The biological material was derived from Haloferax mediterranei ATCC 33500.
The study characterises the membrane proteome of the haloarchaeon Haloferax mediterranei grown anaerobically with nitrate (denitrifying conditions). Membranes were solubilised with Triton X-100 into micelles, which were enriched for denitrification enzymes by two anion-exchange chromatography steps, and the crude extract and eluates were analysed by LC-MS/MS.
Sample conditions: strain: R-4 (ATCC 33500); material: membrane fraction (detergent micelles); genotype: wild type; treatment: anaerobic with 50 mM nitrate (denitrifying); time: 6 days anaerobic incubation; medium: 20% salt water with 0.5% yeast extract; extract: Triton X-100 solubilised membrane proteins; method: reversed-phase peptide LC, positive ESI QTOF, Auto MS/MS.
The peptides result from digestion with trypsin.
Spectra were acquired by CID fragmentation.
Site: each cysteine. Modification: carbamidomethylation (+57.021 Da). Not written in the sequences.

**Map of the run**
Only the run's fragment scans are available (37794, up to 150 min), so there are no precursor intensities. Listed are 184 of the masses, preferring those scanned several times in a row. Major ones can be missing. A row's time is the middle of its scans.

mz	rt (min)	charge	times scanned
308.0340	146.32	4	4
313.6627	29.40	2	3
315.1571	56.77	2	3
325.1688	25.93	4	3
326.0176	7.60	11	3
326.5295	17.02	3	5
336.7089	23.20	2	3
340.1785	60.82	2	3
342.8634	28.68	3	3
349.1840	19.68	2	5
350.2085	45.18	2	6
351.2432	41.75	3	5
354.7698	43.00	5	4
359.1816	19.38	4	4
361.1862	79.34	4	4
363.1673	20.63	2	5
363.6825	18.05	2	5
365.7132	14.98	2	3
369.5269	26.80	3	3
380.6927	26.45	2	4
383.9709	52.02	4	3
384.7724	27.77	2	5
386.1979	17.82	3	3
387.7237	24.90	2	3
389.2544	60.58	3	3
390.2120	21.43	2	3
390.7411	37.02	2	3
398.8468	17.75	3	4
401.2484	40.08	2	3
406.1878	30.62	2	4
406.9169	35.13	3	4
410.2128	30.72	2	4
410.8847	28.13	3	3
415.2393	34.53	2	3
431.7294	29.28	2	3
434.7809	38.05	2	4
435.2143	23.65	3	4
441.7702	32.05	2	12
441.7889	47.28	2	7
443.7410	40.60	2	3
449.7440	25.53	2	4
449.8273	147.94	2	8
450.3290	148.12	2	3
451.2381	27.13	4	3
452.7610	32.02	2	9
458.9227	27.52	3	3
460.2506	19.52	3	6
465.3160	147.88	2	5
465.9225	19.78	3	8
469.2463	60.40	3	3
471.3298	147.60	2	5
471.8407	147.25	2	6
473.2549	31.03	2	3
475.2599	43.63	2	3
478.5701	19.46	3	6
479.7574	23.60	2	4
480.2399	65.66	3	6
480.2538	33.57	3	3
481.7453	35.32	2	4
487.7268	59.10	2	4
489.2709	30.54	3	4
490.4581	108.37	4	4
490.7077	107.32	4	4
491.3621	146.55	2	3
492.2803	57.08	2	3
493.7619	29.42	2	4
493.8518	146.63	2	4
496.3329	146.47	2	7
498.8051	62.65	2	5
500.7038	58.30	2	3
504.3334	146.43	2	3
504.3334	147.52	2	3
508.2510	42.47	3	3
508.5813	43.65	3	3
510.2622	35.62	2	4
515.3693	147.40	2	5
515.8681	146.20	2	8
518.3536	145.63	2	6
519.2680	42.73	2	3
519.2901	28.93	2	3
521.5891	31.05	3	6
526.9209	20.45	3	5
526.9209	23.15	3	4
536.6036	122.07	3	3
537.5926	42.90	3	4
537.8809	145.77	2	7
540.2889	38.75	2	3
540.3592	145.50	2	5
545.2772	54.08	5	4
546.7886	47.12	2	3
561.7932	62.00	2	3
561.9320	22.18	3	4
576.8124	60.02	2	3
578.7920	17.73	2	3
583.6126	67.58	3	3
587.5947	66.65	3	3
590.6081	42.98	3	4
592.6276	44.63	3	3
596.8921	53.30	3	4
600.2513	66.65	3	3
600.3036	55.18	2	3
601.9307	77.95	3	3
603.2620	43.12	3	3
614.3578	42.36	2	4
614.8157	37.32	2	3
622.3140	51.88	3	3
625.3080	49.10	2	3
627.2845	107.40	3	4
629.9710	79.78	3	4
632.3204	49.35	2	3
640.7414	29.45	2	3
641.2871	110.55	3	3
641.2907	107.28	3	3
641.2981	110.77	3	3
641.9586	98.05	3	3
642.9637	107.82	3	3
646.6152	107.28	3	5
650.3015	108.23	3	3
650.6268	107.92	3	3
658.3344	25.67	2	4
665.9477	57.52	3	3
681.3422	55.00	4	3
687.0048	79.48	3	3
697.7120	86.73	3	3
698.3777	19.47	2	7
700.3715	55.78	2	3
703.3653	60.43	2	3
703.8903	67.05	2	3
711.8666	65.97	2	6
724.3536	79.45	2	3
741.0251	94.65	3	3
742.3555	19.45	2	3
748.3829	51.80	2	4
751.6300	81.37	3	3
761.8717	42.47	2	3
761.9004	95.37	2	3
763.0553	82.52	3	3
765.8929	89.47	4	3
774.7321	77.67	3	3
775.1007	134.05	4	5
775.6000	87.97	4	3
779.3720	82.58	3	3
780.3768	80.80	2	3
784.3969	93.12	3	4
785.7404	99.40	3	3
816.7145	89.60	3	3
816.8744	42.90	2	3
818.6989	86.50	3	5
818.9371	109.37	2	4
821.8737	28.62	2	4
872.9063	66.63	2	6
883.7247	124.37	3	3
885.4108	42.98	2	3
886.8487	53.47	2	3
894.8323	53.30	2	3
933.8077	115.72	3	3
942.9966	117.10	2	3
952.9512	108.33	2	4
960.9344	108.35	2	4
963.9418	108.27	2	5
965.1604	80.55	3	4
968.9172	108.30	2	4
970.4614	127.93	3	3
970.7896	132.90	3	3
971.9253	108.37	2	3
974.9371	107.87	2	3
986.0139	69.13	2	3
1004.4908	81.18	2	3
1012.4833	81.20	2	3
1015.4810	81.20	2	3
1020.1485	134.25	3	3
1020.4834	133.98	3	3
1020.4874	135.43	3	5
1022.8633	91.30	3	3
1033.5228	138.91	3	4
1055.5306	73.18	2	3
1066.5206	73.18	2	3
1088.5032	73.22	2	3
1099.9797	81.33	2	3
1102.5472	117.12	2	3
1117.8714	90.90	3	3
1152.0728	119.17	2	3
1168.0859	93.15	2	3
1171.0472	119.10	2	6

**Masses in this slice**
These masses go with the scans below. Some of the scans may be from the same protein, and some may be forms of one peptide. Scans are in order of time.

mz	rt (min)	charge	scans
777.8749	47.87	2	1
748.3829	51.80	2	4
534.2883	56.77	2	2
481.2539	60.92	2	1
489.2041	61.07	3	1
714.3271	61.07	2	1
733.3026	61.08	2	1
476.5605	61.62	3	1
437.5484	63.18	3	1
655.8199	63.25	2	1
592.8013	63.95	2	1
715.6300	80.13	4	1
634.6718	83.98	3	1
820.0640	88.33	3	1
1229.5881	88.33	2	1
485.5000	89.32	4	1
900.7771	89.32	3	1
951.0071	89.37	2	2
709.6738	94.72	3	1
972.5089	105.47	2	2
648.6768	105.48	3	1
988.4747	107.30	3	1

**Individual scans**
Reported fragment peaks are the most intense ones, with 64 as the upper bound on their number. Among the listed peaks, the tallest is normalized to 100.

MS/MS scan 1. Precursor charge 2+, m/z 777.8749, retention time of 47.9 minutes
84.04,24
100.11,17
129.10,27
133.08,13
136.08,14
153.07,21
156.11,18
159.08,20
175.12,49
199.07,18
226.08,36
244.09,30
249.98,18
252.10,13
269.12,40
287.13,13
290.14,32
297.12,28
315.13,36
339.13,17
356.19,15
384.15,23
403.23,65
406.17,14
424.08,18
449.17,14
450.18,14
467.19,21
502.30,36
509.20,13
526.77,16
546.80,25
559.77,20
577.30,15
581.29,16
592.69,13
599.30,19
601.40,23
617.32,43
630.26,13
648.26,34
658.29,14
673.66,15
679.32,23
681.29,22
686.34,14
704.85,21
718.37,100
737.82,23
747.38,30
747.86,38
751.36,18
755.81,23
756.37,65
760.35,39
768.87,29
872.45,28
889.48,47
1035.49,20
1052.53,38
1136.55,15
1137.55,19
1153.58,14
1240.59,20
Peaks accounted for: y1 +R = 175.12 | y2 +D = 290.14 | y3 +L = 403.23 | y4 +V = 502.30 | y5 +D = 617.32 | y6 +T = 718.37 | y7 +K[Carbamyl] = 889.48 | y8 +Y = 1052.53 | y8^2 = 526.77 | y9 +T = 1153.58 | y9^2 = 577.30 | y10 +S = 1240.59 | b2 +EN = 244.09 | b3 +A = 315.13 | y7-NH3 = 872.45 | y8-NH3 = 1035.49 | y9-NH3 = 1136.55 | y12-NH3^2 = 704.85 | b2-H2O = 226.08 | b3-H2O = 297.12 | b4-H2O = 384.15 | b6-H2O = 648.26 | a3 = 287.13 | parent-H2O^2 = 768.87 | internal AS = 159.08 | Imm-E-H2O = 84.04 | Imm-Y = 136.08 | y9-NH3 iso1 = 1137.55
Likeliest peptide: ENASTYK[Carbamyl]TDVLDR - probable, 90%
Source protein: Adhesin (znuA, I3R775)

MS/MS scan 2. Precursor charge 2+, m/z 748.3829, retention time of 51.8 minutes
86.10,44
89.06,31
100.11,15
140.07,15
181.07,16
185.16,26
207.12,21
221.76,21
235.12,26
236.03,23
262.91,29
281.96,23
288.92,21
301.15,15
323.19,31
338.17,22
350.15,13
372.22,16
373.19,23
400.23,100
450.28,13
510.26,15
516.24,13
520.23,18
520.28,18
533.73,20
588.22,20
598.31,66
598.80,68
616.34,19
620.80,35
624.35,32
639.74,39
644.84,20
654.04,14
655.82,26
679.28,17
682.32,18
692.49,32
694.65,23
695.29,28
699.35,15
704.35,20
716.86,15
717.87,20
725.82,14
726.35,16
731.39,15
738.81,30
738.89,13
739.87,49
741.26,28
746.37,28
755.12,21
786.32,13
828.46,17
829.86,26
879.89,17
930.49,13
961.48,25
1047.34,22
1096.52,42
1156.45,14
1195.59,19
Peaks accounted for: y3 +PQR = 400.23 | y7 = 961.48 | y9 +PH = 1195.59 | y9^2 = 598.31 | y10^2 +D = 655.82 | b3 +GKD = 301.15 | b6 +PHF = 682.32 | b9 +WLD = 1096.52 | parent-NH3^2 = 739.87 | internal DPH = 350.15 | Imm-L/I = 86.10
Likeliest peptide: GKDPHFWLDPQR - probable, 90%
Source protein: Adhesin (znuA, I3R775)

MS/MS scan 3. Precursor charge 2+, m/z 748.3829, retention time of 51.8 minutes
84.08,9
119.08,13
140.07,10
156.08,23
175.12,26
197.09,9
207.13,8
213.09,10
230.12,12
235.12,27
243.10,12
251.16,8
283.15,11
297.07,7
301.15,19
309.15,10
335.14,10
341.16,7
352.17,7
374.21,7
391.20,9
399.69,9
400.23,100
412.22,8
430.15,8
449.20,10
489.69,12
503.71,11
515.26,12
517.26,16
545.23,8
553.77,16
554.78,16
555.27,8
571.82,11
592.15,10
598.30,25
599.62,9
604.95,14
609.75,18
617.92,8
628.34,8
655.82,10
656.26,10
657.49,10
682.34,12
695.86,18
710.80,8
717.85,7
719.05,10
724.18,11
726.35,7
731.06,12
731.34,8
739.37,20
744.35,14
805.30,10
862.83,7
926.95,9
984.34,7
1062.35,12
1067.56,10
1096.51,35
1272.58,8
The same precursor as scan 2 and at about the same time. Shared peaks include that scan's b3, b9, y3, y9^2 and y10^2.
Peaks accounted for: y1 +R = 175.12 | y3 +PQ = 400.23 | y4 +D = 515.26 | y5 +L = 628.34 | y9^2 = 598.30 | y10^2 +D = 655.82 | b3 +GKD = 301.15 | b6 +PHF = 682.34 | b9 +WLD = 1096.51 | b3-H2O = 283.15 | b5-H2O = 517.26 | parent-H2O^2 = 739.37 | Imm-K-NH3 = 84.08
Likeliest peptide: GKDPHFWLDPQR - confident, 99%
Source protein: Adhesin (znuA, I3R775)

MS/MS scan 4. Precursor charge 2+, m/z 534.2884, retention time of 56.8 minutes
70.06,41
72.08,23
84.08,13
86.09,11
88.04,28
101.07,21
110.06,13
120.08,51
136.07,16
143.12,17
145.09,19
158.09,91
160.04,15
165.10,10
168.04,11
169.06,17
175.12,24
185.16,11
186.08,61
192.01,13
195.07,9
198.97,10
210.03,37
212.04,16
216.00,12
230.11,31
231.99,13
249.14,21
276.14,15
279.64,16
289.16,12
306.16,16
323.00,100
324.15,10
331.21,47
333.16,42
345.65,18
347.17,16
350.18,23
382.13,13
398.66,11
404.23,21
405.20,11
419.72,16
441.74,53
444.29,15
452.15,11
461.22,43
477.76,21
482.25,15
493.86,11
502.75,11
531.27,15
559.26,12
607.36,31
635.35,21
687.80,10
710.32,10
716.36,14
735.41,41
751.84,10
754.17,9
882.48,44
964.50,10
Peaks accounted for: y1 +R = 175.12 | y3 +GV = 331.21 | y4 +I = 444.29 | y5 +Y = 607.36 | y6 +Q = 735.41 | y7 +F = 882.48 | y7^2 = 441.74 | b2 +NA = 186.08 | b3 +F = 333.16 | b4 +Q = 461.22 | b2-NH3 = 169.06 | a2 = 158.09 | Imm-V = 72.08 | Imm-L/I = 86.09 | Imm-F = 120.08 | Imm-Y = 136.07
Likeliest peptide: NAFQYIGVR - confident, 99%
Source protein: Adhesin (znuA, I3R775)

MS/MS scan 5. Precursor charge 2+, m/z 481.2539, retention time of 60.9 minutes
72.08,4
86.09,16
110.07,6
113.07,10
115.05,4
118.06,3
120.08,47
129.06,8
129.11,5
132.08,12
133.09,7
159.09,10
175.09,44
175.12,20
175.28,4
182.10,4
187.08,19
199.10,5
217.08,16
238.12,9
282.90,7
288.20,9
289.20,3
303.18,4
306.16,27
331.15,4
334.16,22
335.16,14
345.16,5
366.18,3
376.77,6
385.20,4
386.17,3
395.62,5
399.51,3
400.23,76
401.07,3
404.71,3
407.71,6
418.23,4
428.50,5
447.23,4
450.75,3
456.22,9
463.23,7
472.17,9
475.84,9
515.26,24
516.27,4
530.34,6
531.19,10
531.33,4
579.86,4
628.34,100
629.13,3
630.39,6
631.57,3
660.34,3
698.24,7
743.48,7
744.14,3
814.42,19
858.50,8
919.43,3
Compared with scan 3, the neutral mass is about 534.26 Da lighter. Recurring here: that scan's y1, y3, y4 and y5.
Peaks accounted for: y1 +R = 175.12 | y2 +Q = 303.18 | y3 +P = 400.23 | y4 +D = 515.26 | y5 +L = 628.34 | y6 +W = 814.42 | y6^2 = 407.71 | b2 +FW = 334.16 | a2 = 306.16 | Imm-L/I = 86.09 | Imm-F = 120.08 | Imm-R = 129.11 | Imm-W = 159.09
Likeliest peptide: FWLDPQR - probable, 90%
Source protein: Adhesin (znuA, I3R775)

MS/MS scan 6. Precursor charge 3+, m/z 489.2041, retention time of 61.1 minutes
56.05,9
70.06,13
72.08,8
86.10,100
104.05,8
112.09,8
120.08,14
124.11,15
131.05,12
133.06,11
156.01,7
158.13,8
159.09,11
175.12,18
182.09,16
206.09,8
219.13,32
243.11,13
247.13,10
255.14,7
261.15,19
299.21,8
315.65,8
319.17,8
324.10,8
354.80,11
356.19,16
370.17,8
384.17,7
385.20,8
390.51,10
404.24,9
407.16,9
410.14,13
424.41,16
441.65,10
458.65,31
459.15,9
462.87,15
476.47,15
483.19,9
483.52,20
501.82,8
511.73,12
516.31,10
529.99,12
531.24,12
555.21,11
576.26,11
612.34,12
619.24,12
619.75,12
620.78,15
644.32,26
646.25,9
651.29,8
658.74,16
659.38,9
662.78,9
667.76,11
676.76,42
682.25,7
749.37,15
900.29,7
Peaks accounted for: y1 +R = 175.12 | y8^2 = 555.21 | y9^2 +Q = 619.24 | y10^2 +D = 676.76 | y10-H2O^2 = 667.76 | parent-NH3^3 = 483.52 | Imm-L/I = 86.10 | Imm-F = 120.08
Likeliest peptide: IDQDYQDIFDR plus a calcium ion in place of two protons (+37.947 Da), site not determined - unlikely, 30%
Source protein: Adhesin (znuA, I3R775), if the peptide is right

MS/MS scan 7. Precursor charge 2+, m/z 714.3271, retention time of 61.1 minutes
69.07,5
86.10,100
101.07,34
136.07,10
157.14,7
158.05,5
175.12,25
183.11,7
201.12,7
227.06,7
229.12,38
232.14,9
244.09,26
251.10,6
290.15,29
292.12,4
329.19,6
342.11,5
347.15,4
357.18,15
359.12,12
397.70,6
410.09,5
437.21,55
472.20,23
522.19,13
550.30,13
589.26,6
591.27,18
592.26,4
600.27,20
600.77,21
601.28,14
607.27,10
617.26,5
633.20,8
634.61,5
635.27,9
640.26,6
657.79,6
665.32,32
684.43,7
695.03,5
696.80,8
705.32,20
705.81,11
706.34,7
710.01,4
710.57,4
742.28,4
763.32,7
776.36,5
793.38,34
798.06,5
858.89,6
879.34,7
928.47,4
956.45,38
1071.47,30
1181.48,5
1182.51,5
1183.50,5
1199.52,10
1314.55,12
Peaks accounted for: y1 +R = 175.12 | y2 +D = 290.15 | y3 +F = 437.21 | y4 +I = 550.30 | y5 +D = 665.32 | y6 +Q = 793.38 | y7 +Y = 956.45 | y8 +D = 1071.47 | y9 +Q = 1199.52 | y9^2 = 600.27 | y10 +D = 1314.55 | y10^2 = 657.79 | b2 +ID = 229.12 | b3 +Q = 357.18 | b4 +D = 472.20 | b5 +Y = 635.27 | b6 +Q = 763.32 | y6-NH3 = 776.36 | y9-NH3 = 1182.51 | y9-H2O^2 = 591.27 | b5-H2O = 617.26 | a2 = 201.12 | a3 = 329.19 | a5 = 607.27 | parent-H2O^2 = 705.32 | parent-NH3^2 = 705.81 | internal DQ = 244.09 | internal DQD = 359.12 | internal DQDY = 522.19 | Imm-L/I = 86.10 | Imm-Q = 101.07 | Imm-Y = 136.07 | y9^2 iso1 = 600.77
Likeliest peptide: IDQDYQDIFDR - confident, 99%
Source protein: Adhesin (znuA, I3R775)

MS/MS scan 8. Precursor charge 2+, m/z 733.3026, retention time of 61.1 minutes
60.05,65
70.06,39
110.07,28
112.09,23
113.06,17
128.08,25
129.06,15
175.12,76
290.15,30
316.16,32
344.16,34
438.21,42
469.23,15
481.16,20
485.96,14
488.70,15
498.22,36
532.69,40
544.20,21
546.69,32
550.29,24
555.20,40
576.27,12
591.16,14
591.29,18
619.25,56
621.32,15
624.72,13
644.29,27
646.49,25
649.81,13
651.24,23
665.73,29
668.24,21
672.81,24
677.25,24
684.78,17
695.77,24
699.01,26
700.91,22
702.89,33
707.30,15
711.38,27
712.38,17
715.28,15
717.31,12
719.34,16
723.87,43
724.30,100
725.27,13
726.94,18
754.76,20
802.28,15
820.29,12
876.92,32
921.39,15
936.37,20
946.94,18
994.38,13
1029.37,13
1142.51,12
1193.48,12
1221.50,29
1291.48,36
Relative to scan 7, this peptide measures about 37.95 Da heavier. The peaks in common include scan 7's y1, y2 and y4. Moved by the same mass, divided by the ion's charge: that scan's y7 to 994.38, y9^2 to 619.25.
Peaks accounted for: y1 +R = 175.12 | y2 +D = 290.15 | y4 +IF = 550.29 | y7 +YQD[Cation:Ca] = 994.38 | y9^2 +QD = 619.25 | b8 = 1029.37 | b10 +FD = 1291.48 | y7-H2O^2 = 488.70 | y8-NH3^2 = 546.69 | y10-NH3^2 = 668.24 | parent-H2O^2 = 724.30
Likeliest peptide: IDQDYQDIFDR with a calcium ion in place of two protons (+37.947 Da); the site is not settled - probable, 90%
Source protein: Adhesin (znuA, I3R775)

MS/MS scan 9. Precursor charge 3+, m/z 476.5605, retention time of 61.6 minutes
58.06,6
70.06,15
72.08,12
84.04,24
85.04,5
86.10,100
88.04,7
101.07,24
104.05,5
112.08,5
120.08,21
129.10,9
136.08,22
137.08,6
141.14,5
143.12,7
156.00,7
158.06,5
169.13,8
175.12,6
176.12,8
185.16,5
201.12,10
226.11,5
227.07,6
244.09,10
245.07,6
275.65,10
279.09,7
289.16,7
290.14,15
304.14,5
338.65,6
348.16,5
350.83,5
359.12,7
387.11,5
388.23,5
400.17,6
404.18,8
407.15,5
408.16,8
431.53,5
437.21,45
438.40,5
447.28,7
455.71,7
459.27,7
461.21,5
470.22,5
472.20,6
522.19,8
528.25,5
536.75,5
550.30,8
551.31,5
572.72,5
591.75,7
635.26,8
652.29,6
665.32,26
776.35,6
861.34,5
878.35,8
The same neutral mass as scan 7, in a different charge state. Shared peaks include that scan's b4, b5, y1, y2, y3, y4 and y5.
Peaks accounted for: y1 +R = 175.12 | y2 +D = 290.14 | y3 +F = 437.21 | y4 +I = 550.30 | y4^2 = 275.65 | y5 +D = 665.32 | b4 = 472.20 | b5 +Y = 635.26 | b7 +QD = 878.35 | y6-NH3 = 776.35 | y7-NH3^2 = 470.22 | y9-NH3^2 = 591.75 | b7-NH3 = 861.34 | a2 = 201.12 | internal DQ = 244.09 | internal DY = 279.09 | internal DQD = 359.12 | internal QDY = 407.15 | Imm-Q-NH3 = 84.04 | Imm-L/I = 86.10 | Imm-D = 88.04 | Imm-Q = 101.07 | Imm-F = 120.08 | Imm-Y = 136.08
Likeliest peptide: IDQDYQDIFDR - probable, 90%
Source protein: Adhesin (znuA, I3R775)

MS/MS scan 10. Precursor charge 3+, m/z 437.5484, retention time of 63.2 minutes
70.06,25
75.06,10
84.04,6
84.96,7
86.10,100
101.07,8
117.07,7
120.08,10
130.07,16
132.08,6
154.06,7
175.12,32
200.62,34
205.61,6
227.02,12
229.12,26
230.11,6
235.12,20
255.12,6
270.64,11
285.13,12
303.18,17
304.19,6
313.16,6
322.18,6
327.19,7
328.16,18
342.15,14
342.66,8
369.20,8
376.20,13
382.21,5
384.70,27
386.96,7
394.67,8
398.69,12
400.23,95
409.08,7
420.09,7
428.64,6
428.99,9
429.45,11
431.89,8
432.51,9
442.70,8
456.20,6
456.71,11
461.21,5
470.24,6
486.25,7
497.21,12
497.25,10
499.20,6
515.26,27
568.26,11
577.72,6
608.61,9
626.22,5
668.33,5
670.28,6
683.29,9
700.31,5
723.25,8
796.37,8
Compared with scan 3, the neutral mass is about 185.13 Da lighter. Recurring here: scan 3's y1, y3 and y4. Moved by the same mass: scan 3's b6 to 497.21 (b4 here).
Peaks accounted for: y1 +R = 175.12 | y2 +Q = 303.18 | y3 +P = 400.23 | y3^2 = 200.62 | y4 +D = 515.26 | b4 = 497.21 | b5 +W = 683.29 | b5^2 = 342.15 | b6 +L = 796.37 | b6^2 = 398.69 | b7^2 +D = 456.20 | y4-H2O = 497.25 | internal LD = 229.12 | internal PH = 235.12 | internal HF = 285.13 | internal PHFW = 568.26 | Imm-P = 70.06 | Imm-L/I = 86.10 | Imm-Q = 101.07 | Imm-F = 120.08
Likeliest peptide: DPHFWLDPQR - confident, 99%
Source protein: Adhesin (znuA, I3R775)

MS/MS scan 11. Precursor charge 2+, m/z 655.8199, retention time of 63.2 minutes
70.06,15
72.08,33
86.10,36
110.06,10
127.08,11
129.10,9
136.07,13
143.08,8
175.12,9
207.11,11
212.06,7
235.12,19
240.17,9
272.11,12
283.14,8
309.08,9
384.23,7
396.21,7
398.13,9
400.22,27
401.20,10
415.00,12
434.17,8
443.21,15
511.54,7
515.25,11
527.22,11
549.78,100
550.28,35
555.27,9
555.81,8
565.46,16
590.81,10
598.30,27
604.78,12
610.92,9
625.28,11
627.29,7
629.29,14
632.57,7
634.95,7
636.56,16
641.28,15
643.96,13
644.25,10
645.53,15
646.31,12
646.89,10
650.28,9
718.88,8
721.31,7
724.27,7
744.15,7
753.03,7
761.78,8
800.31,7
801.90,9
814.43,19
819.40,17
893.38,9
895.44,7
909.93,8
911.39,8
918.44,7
Same neutral mass as scan 10, in a different charge state and at about the same time. The peaks in common include that scan's y1, y3 and y4.
Peaks accounted for: y1 +R = 175.12 | y3 +PQ = 400.22 | y4 +D = 515.25 | y6 +WL = 814.43 | y8^2 +HF = 549.78 | y9^2 +P = 598.30 | b7 = 911.39 | b7-H2O = 893.38 | Imm-P = 70.06 | Imm-L/I = 86.10
Likeliest peptide: DPHFWLDPQR - confident, 99%
Source protein: Adhesin (znuA, I3R775)

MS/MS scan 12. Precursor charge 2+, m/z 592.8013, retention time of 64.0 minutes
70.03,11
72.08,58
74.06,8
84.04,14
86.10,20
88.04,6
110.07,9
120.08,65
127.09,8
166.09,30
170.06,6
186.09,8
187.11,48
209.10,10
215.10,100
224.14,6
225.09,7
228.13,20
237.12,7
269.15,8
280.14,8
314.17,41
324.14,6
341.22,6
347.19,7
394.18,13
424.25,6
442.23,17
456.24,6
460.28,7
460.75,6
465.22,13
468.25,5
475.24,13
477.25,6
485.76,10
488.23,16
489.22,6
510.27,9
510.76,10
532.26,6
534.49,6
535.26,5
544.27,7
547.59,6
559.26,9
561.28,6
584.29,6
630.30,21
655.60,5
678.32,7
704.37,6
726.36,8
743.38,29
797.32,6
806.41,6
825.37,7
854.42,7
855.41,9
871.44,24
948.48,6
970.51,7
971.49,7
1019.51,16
Peaks accounted for: y1 +F = 166.09 | y2 +A = 237.12 | y4 +HN = 488.23 | y5 +A = 559.26 | y5^2 = 280.14 | y6 +A = 630.30 | y7 +L = 743.38 | y8 +Q = 871.44 | y9 +V = 970.51 | y9^2 = 485.76 | b2 +DV = 215.10 | b3 +V = 314.17 | b4 +Q = 442.23 | b9 = 948.48 | b10 +A = 1019.51 | b10^2 = 510.27 | y7-NH3 = 726.36 | y8-NH3 = 854.42 | y9-NH3^2 = 477.25 | a1 = 88.04 | a2 = 187.11 | parent-NH3^2 = 584.29 | internal NA = 186.09 | internal VQ = 228.13 | internal VQL = 341.22 | internal AAHN = 394.18 | Imm-V = 72.08 | Imm-Q-NH3 = 84.04 | Imm-L/I = 86.10 | Imm-H = 110.07 | Imm-F = 120.08
Likeliest peptide: DVVQLAAHNAF - probable, 90%
Source protein: Adhesin (znuA, I3R775)

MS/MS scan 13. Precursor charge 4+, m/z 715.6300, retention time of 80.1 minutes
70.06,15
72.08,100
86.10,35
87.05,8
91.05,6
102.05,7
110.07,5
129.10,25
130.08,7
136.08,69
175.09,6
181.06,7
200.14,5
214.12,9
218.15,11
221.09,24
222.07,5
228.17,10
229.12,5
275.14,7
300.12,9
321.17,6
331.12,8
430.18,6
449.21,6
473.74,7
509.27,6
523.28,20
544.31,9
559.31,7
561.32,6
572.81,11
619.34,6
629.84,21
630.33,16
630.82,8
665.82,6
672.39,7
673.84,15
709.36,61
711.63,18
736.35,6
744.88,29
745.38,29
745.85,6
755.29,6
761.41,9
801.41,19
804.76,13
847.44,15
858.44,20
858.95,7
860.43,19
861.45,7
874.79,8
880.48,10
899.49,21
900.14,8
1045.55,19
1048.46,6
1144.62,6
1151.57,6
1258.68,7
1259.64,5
Peaks accounted for: y2 +AK = 218.15 | y5 +ITE = 561.32 | y8 +PSD = 860.43 | y10^2 +VK = 544.31 | y12 +GD = 1259.64 | y12^2 = 630.33 | y13^2 +S = 673.84 | y14^2 +A = 709.36 | y15^2 +A = 744.88 | y16^2 +L = 801.41 | y17^2 +N = 858.44 | y24^3 = 847.44 | y25^3 +V = 880.48 | y26^3 +G = 899.49 | b2 +YG = 221.09 | b4 +VE = 449.21 | b6 +MR = 736.35 | b8^2 +PL = 473.74 | b9 +V = 1045.55 | b9^2 = 523.28 | b10 +V = 1144.62 | b10^2 = 572.81 | b11 +N = 1258.68 | b11^2 = 629.84 | b23^3 = 804.76 | y1-H2O = 129.10 | y2-H2O = 200.14 | y7-H2O = 745.38 | internal VK = 228.17 | internal ASGD = 331.12 | Imm-P = 70.06 | Imm-V = 72.08 | Imm-L/I = 86.10 | Imm-E = 102.05 | Imm-Y = 136.08
Likeliest peptide: YGVEMRPLVVNLAASGDVKPSDITEAK - confident, 99%
Source protein: Adhesin (znuA, I3R775)

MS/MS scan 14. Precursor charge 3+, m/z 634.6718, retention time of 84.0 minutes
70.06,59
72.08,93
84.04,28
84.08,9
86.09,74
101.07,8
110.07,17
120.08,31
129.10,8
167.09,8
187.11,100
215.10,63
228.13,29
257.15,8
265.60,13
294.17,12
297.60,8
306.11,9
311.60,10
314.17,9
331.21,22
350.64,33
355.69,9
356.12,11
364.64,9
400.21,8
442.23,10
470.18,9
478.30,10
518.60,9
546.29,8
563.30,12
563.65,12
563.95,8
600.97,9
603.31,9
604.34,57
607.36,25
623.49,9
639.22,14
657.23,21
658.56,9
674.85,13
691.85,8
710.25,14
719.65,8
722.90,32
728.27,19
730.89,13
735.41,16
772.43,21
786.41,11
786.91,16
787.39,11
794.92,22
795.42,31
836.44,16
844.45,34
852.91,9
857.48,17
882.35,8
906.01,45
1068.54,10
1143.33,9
Compared with scan 12, the neutral mass is about 717.41 Da heavier. The peaks in common include that scan's b2, b3 and b4. Shifted by that mass, divided by the ion's charge: that scan's y9^2 to 844.45 (y15^2 here).
Peaks accounted for: y3 +GVR = 331.21 | y5 +YI = 607.36 | y6 +Q = 735.41 | y9 +N[Deamidated]AF = 1068.54 | y10^2 +H = 603.31 | y13^2 +LAA = 730.89 | y14^2 +Q = 794.92 | y15^2 +V = 844.45 | y15^3 = 563.30 | b2 +DV = 215.10 | b3 +V = 314.17 | b4 +Q = 442.23 | b14^2 = 786.41 | a2 = 187.11 | internal VQ = 228.13 | Imm-V = 72.08 | Imm-Q-NH3 = 84.04 | Imm-L/I = 86.09 | Imm-Q = 101.07 | Imm-H = 110.07 | Imm-F = 120.08 | b14^2 iso1 = 786.91
Likeliest peptide: DVVQLAAHN[Deamidated]AFQYIGVR - probable, 95%
Source protein: Adhesin (znuA, I3R775)

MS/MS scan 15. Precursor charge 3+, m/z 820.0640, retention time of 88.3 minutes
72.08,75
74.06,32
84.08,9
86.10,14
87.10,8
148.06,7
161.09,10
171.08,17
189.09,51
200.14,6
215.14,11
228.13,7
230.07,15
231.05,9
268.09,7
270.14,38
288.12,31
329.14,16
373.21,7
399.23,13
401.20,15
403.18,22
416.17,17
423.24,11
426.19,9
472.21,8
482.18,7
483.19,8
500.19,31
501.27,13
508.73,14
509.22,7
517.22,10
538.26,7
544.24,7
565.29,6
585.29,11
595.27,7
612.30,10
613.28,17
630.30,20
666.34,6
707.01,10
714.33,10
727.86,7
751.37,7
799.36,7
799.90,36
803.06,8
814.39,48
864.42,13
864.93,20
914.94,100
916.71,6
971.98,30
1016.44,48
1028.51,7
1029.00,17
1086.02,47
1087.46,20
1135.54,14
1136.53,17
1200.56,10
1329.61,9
Peaks accounted for: y3 +TFR = 423.24 | y4 +D = 538.26 | y8 = 1016.44 | y8^2 = 508.73 | y9 +A = 1087.46 | y9^2 = 544.24 | y10 +L = 1200.56 | y11 +E = 1329.61 | y14^2 +GLV = 799.90 | y15^2 +E = 864.42 | y16^2 +T = 914.94 | y18^2 +NI = 1028.51 | y19^2 +D = 1086.02 | y20^2 +V = 1135.54 | b2 +TS = 189.09 | b4 +VD = 403.18 | b5 +N = 517.22 | b6 +I = 630.30 | b2-H2O = 171.08 | b3-H2O = 270.14 | b5-NH3 = 500.19 | b6-H2O = 612.30 | b6-NH3 = 613.28 | b7-NH3 = 714.33 | a1 = 74.06 | a2 = 161.09 | parent-NH3^3 = 814.39 | internal IT = 215.14 | internal TEG = 288.12 | internal ITEG = 401.20 | internal HEDT = 483.19 | Imm-V = 72.08 | Imm-L/I = 86.10 | y15^2 iso1 = 864.93
Likeliest peptide: TSVDNITEGLVELAPDHEDTFR - confident, 99%
Source protein: Adhesin (znuA, I3R775)

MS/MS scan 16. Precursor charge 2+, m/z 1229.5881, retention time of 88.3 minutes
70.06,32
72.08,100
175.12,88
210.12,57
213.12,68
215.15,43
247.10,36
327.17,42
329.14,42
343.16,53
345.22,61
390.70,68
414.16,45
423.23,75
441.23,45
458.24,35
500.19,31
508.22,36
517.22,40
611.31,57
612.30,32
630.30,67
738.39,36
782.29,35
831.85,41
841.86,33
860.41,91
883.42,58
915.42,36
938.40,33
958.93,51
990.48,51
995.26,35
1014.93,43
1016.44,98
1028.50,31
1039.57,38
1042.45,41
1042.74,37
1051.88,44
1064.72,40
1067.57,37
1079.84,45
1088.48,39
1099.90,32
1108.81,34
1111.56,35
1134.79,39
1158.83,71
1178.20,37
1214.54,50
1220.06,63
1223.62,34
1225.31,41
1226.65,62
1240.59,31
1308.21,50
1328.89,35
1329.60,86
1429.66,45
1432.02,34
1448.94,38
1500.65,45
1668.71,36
The same neutral mass as scan 15, at another charge and at about the same time. Recurring here: that scan's b5, b6, y3, y8, y11 and y18^2.
Peaks accounted for: y1 +R = 175.12 | y3 +TF = 423.23 | y8 = 1016.44 | y11 +ELA = 1329.60 | y18^2 = 1028.50 | b5 = 517.22 | b6 +I = 630.30 | b8 +TE = 860.41 | b5-NH3 = 500.19 | b6-H2O = 612.30 | b11-H2O = 1111.56 | b12-H2O = 1240.59 | internal VDN = 329.14 | Imm-V = 72.08
Likeliest peptide: TSVDNITEGLVELAPDHEDTFR - probable, 90%
Source protein: Adhesin (znuA, I3R775)

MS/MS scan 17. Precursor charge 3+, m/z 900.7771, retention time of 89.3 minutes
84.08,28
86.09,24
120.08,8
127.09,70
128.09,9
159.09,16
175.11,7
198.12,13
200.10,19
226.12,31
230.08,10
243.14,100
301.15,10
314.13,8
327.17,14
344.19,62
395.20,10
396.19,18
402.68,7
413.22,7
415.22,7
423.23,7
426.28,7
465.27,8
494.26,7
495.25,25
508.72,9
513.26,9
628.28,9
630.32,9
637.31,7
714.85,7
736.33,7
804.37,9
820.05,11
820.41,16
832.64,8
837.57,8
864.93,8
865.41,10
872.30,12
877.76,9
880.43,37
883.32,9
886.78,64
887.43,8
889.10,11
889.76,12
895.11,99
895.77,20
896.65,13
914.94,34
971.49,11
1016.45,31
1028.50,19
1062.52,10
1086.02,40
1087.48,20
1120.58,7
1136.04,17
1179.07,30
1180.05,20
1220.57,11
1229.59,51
Peaks accounted for: y3 +TFR = 423.23 | y6 +HED = 804.37 | y6^2 = 402.68 | y8 +PD = 1016.45 | y8^2 = 508.72 | y9 +A = 1087.48 | y12^2 +VEL = 714.85 | y16^2 = 914.94 | y17^2 +I = 971.49 | y18^2 +N = 1028.50 | y19^2 +D = 1086.02 | y21^2 +SV = 1179.07 | y22^2 +T = 1229.59 | b2 +AK[Carbamyl] = 243.14 | b3 +T = 344.19 | y22-H2O^2 = 1220.57 | b2-NH3 = 226.12 | b3-NH3 = 327.17 | b5-NH3 = 513.26 | b6-NH3 = 628.28 | parent-NH3^3 = 895.11 | internal DN = 230.08 | Imm-L/I = 86.09 | Imm-F = 120.08
Likeliest peptide: AK[Carbamyl]TSVDNITEGLVELAPDHEDTFR - possible, 40%
Source protein: Adhesin (znuA, I3R775), if the peptide is right

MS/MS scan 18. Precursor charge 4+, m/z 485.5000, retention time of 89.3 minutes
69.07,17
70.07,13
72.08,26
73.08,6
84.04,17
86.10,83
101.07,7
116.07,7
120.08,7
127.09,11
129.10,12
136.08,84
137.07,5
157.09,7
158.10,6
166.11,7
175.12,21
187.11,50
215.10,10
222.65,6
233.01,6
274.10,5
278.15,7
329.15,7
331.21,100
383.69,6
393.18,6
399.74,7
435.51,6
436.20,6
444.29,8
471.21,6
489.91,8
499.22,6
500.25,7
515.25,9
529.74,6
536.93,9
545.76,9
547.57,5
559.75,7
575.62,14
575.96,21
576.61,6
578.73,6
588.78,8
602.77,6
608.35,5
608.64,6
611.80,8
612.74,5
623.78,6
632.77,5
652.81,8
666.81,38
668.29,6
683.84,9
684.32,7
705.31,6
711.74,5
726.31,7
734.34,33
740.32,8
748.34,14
Peaks accounted for: no assignments
Likeliest peptide: unassigned

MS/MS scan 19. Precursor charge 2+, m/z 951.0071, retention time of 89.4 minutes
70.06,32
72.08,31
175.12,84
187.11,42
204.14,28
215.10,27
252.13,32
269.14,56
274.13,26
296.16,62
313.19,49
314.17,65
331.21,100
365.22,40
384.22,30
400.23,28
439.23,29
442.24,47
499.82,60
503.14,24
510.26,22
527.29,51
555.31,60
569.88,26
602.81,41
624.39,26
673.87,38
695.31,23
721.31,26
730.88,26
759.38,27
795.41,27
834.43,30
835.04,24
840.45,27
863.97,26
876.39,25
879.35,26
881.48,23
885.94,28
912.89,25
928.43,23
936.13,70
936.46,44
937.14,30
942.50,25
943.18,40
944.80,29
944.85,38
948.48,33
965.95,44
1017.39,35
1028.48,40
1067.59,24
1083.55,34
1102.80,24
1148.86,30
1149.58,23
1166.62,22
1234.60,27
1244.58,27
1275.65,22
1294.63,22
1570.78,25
Relative to scan 14, the neutral mass is about 0.99 Da lighter. The peaks in common include scan 14's b2, b3, b4 and y3. Shifted by that mass, divided by the ion's charge: scan 14's y10^2 to 602.81.
Peaks accounted for: y1 +R = 175.12 | y3 +GV = 331.21 | y10^2 = 602.81 | y11 +A = 1275.65 | b2 +DV = 215.10 | b3 +V = 314.17 | b4 +Q = 442.24 | b5 +L = 555.31 | b8 +AAH = 834.43 | b9 +N = 948.48 | b10^2 +A = 510.26 | b12 +FQ = 1294.63 | b14 +YI = 1570.78 | b3-H2O = 296.16 | b11-NH3 = 1149.58 | a2 = 187.11 | parent-NH3^2 = 942.50 | Imm-V = 72.08
Likeliest peptide: DVVQLAAHNAFQYIGVR - confident, 99%
Source protein: Adhesin (znuA, I3R775)

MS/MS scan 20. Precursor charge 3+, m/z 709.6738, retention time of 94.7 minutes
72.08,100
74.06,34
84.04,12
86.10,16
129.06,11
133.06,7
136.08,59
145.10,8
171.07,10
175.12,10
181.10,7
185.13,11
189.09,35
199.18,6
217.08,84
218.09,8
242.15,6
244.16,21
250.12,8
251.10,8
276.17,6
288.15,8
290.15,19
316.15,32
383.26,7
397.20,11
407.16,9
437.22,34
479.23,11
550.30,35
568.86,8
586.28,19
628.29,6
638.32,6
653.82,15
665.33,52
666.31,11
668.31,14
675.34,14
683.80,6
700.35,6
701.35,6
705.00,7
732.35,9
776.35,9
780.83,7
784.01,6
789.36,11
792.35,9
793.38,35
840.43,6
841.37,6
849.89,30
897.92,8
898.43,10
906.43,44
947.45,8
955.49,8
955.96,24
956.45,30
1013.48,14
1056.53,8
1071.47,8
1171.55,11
Relative to scan 9, this peptide measures about 699.34 Da heavier. Shared peaks include scan 9's y1, y2, y3, y4 and y5. Moved by the same mass: that scan's b4 to 1171.55 (b10 here).
Peaks accounted for: y1 +R = 175.12 | y2 +D = 290.15 | y3 +F = 437.22 | y4 +I = 550.30 | y5 +D = 665.33 | y6 +Q = 793.38 | y6^2 = 397.20 | y7 +Y = 956.45 | y8 +D = 1071.47 | y13^2 = 849.89 | y14^2 +L = 906.43 | y15^2 +V = 955.96 | y16^2 +D = 1013.48 | b2 +TD = 217.08 | b3 +V = 316.15 | b6 +LDR = 700.35 | b9 +IDQ = 1056.53 | b10 +D = 1171.55 | b10^2 = 586.28 | b13^2 +YQD = 789.36 | y6-NH3 = 776.35 | y13-NH3^2 = 841.37 | y14-NH3^2 = 897.92 | y15-NH3^2 = 947.45 | a1 = 74.06 | a2 = 189.09 | a3 = 288.15 | Imm-V = 72.08 | Imm-Q-NH3 = 84.04 | Imm-L/I = 86.10 | Imm-Y = 136.08 | y14-NH3^2 iso1 = 898.43
Likeliest peptide: TDVLDRIDQDYQDIFDR - confident, 99%
Source protein: Adhesin (znuA, I3R775)

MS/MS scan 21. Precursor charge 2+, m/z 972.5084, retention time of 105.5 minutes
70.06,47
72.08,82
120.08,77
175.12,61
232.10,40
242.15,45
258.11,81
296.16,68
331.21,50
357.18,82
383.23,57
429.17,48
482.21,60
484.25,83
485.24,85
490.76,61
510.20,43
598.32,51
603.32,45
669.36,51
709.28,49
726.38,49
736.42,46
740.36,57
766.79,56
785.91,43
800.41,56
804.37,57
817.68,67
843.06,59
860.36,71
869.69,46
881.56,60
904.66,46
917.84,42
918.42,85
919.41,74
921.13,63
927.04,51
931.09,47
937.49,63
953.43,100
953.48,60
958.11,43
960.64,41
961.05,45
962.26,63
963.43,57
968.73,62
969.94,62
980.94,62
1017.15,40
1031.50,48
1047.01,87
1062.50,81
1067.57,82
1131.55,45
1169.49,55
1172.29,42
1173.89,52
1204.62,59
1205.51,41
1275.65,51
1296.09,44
Relative to scan 19, the neutral mass is about 43.00 Da heavier. The peaks in common include that scan's y1, y3 and y11. Shifted by that mass: that scan's b2 to 258.11, b3 to 357.18, b4 to 485.24, b5 to 598.32.
Peaks accounted for: y1 +R = 175.12 | y3 +GV = 331.21 | y9 = 1067.57 | y10 +H = 1204.62 | y11 +A = 1275.65 | b2 +[Carbamyl]-DV = 258.11 | b3 +V = 357.18 | b4 +Q = 485.24 | b5 +L = 598.32 | b6 +A = 669.36 | y14-NH3^2 = 785.91 | Imm-V = 72.08 | Imm-F = 120.08
Likeliest peptide: [Carbamyl]-DVVQLAAHNAFQYIGVR - probable, 85%
Source protein: Adhesin (znuA, I3R775)

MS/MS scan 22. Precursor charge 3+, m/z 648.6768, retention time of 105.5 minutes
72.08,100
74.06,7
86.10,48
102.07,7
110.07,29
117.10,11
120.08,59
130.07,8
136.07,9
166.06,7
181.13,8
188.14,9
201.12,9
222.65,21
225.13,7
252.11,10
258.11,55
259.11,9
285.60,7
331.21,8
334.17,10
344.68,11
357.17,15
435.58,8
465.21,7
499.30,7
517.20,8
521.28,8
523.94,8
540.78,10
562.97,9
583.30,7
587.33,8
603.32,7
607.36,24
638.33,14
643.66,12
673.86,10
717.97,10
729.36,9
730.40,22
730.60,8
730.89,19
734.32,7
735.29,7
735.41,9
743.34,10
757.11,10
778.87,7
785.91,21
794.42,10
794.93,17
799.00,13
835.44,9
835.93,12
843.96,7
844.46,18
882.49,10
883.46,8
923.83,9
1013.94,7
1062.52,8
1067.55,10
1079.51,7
Same neutral mass as scan 21, at another charge and at about the same time. Recurring here: that scan's b2, b3, y3 and y9.
Peaks accounted for: y3 +GVR = 331.21 | y4^2 +I = 222.65 | y5 +Y = 607.36 | y6 +Q = 735.41 | y7 +F = 882.49 | y9 +NA = 1067.55 | y11^2 +AH = 638.33 | y12^2 +A = 673.86 | y13^2 +L = 730.40 | y14^2 +Q = 794.42 | y15^2 +V = 843.96 | b2 +[Carbamyl]-DV = 258.11 | b3 +V = 357.17 | b10 = 1062.52 | b15^2 = 835.93 | y14-NH3^2 = 785.91 | y15-NH3^2 = 835.44 | internal HN = 252.11 | internal YIG = 334.17 | Imm-V = 72.08 | Imm-L/I = 86.10 | Imm-H = 110.07 | Imm-F = 120.08 | y14^2 iso1 = 794.93
Likeliest peptide: [Carbamyl]-DVVQLAAHNAFQYIGVR - likely, 80%
Source protein: Adhesin (znuA, I3R775), if the peptide is right

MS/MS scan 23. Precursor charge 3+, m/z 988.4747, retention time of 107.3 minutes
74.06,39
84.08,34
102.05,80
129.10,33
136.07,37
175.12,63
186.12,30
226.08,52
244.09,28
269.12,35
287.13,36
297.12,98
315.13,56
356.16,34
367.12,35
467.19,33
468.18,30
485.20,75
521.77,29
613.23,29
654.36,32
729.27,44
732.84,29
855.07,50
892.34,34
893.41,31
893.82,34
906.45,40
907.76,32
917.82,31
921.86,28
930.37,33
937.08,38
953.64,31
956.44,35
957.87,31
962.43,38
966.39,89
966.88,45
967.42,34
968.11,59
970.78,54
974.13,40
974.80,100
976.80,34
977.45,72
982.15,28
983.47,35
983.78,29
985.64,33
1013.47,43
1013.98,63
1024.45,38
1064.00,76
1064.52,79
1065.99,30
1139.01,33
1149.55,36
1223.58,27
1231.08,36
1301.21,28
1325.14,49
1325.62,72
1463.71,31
Peaks accounted for: y1 +R = 175.12 | y7 = 956.44 | y14^2 = 906.45 | y16^2 +DV = 1013.47 | y17^2 +T = 1064.00 | y18^2 +K[Carbamyl] = 1149.55 | y19^2 +Y = 1231.08 | y21^2 +ST = 1325.14 | b2 +EN = 244.09 | b3 +A = 315.13 | b2-H2O = 226.08 | b3-H2O = 297.12 | b5-H2O = 485.20 | a1 = 102.05 | a3 = 287.13 | Imm-T = 74.06 | Imm-Y = 136.07 | y16^2 iso1 = 1013.98
Likeliest peptide: ENASTYK[Carbamyl]TDVLDRIDQDYQDIFDR - possible, 40%
Source protein: Adhesin (znuA, I3R775), if the peptide is right

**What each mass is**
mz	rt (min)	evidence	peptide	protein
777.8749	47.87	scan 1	ENASTYK[Carbamyl]TDVLDR	znuA
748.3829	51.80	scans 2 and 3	GKDPHFWLDPQR	znuA
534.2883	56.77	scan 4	NAFQYIGVR	znuA
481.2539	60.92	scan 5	FWLDPQR	znuA
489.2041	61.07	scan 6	IDQDYQDIFDR with a calcium ion in place of two protons (+37.947 Da) (unlocalised) (only a guess)	znuA, if the peptide is right
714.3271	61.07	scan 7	IDQDYQDIFDR	znuA
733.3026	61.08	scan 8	IDQDYQDIFDR with a calcium ion in place of two protons (+37.947 Da) (unlocalised)	znuA
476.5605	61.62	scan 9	IDQDYQDIFDR	znuA
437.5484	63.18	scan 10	DPHFWLDPQR	znuA
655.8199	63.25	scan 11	DPHFWLDPQR	znuA
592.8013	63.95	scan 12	DVVQLAAHNAF	znuA
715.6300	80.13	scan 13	YGVEMRPLVVNLAASGDVKPSDITEAK	znuA
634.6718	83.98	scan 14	DVVQLAAHN[Deamidated]AFQYIGVR	znuA
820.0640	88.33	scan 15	TSVDNITEGLVELAPDHEDTFR	znuA
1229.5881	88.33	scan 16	TSVDNITEGLVELAPDHEDTFR	znuA
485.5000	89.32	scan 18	no label	-
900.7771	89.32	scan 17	AK[Carbamyl]TSVDNITEGLVELAPDHEDTFR (only a guess)	znuA, if the peptide is right
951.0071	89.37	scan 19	DVVQLAAHNAFQYIGVR	znuA
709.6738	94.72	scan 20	TDVLDRIDQDYQDIFDR	znuA
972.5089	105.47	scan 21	[Carbamyl]-DVVQLAAHNAFQYIGVR	znuA
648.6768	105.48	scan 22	[Carbamyl]-DVVQLAAHNAFQYIGVR (uncertain)	znuA, if the peptide is right
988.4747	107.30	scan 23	ENASTYK[Carbamyl]TDVLDRIDQDYQDIFDR (only a guess)	znuA, if the peptide is right

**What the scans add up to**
- Scans 1, 2, 3, 4, 5, 7, 8, 9, 10, 11, 12, 13, 14, 15, 16, 19, 20 and 21: 11 peptides of Adhesin (znuA, I3R775). These scans cover residues 161-172, 175-220 and 224-267 of its 358 residues. Scans 6, 17, 22 and 23 may belong here too.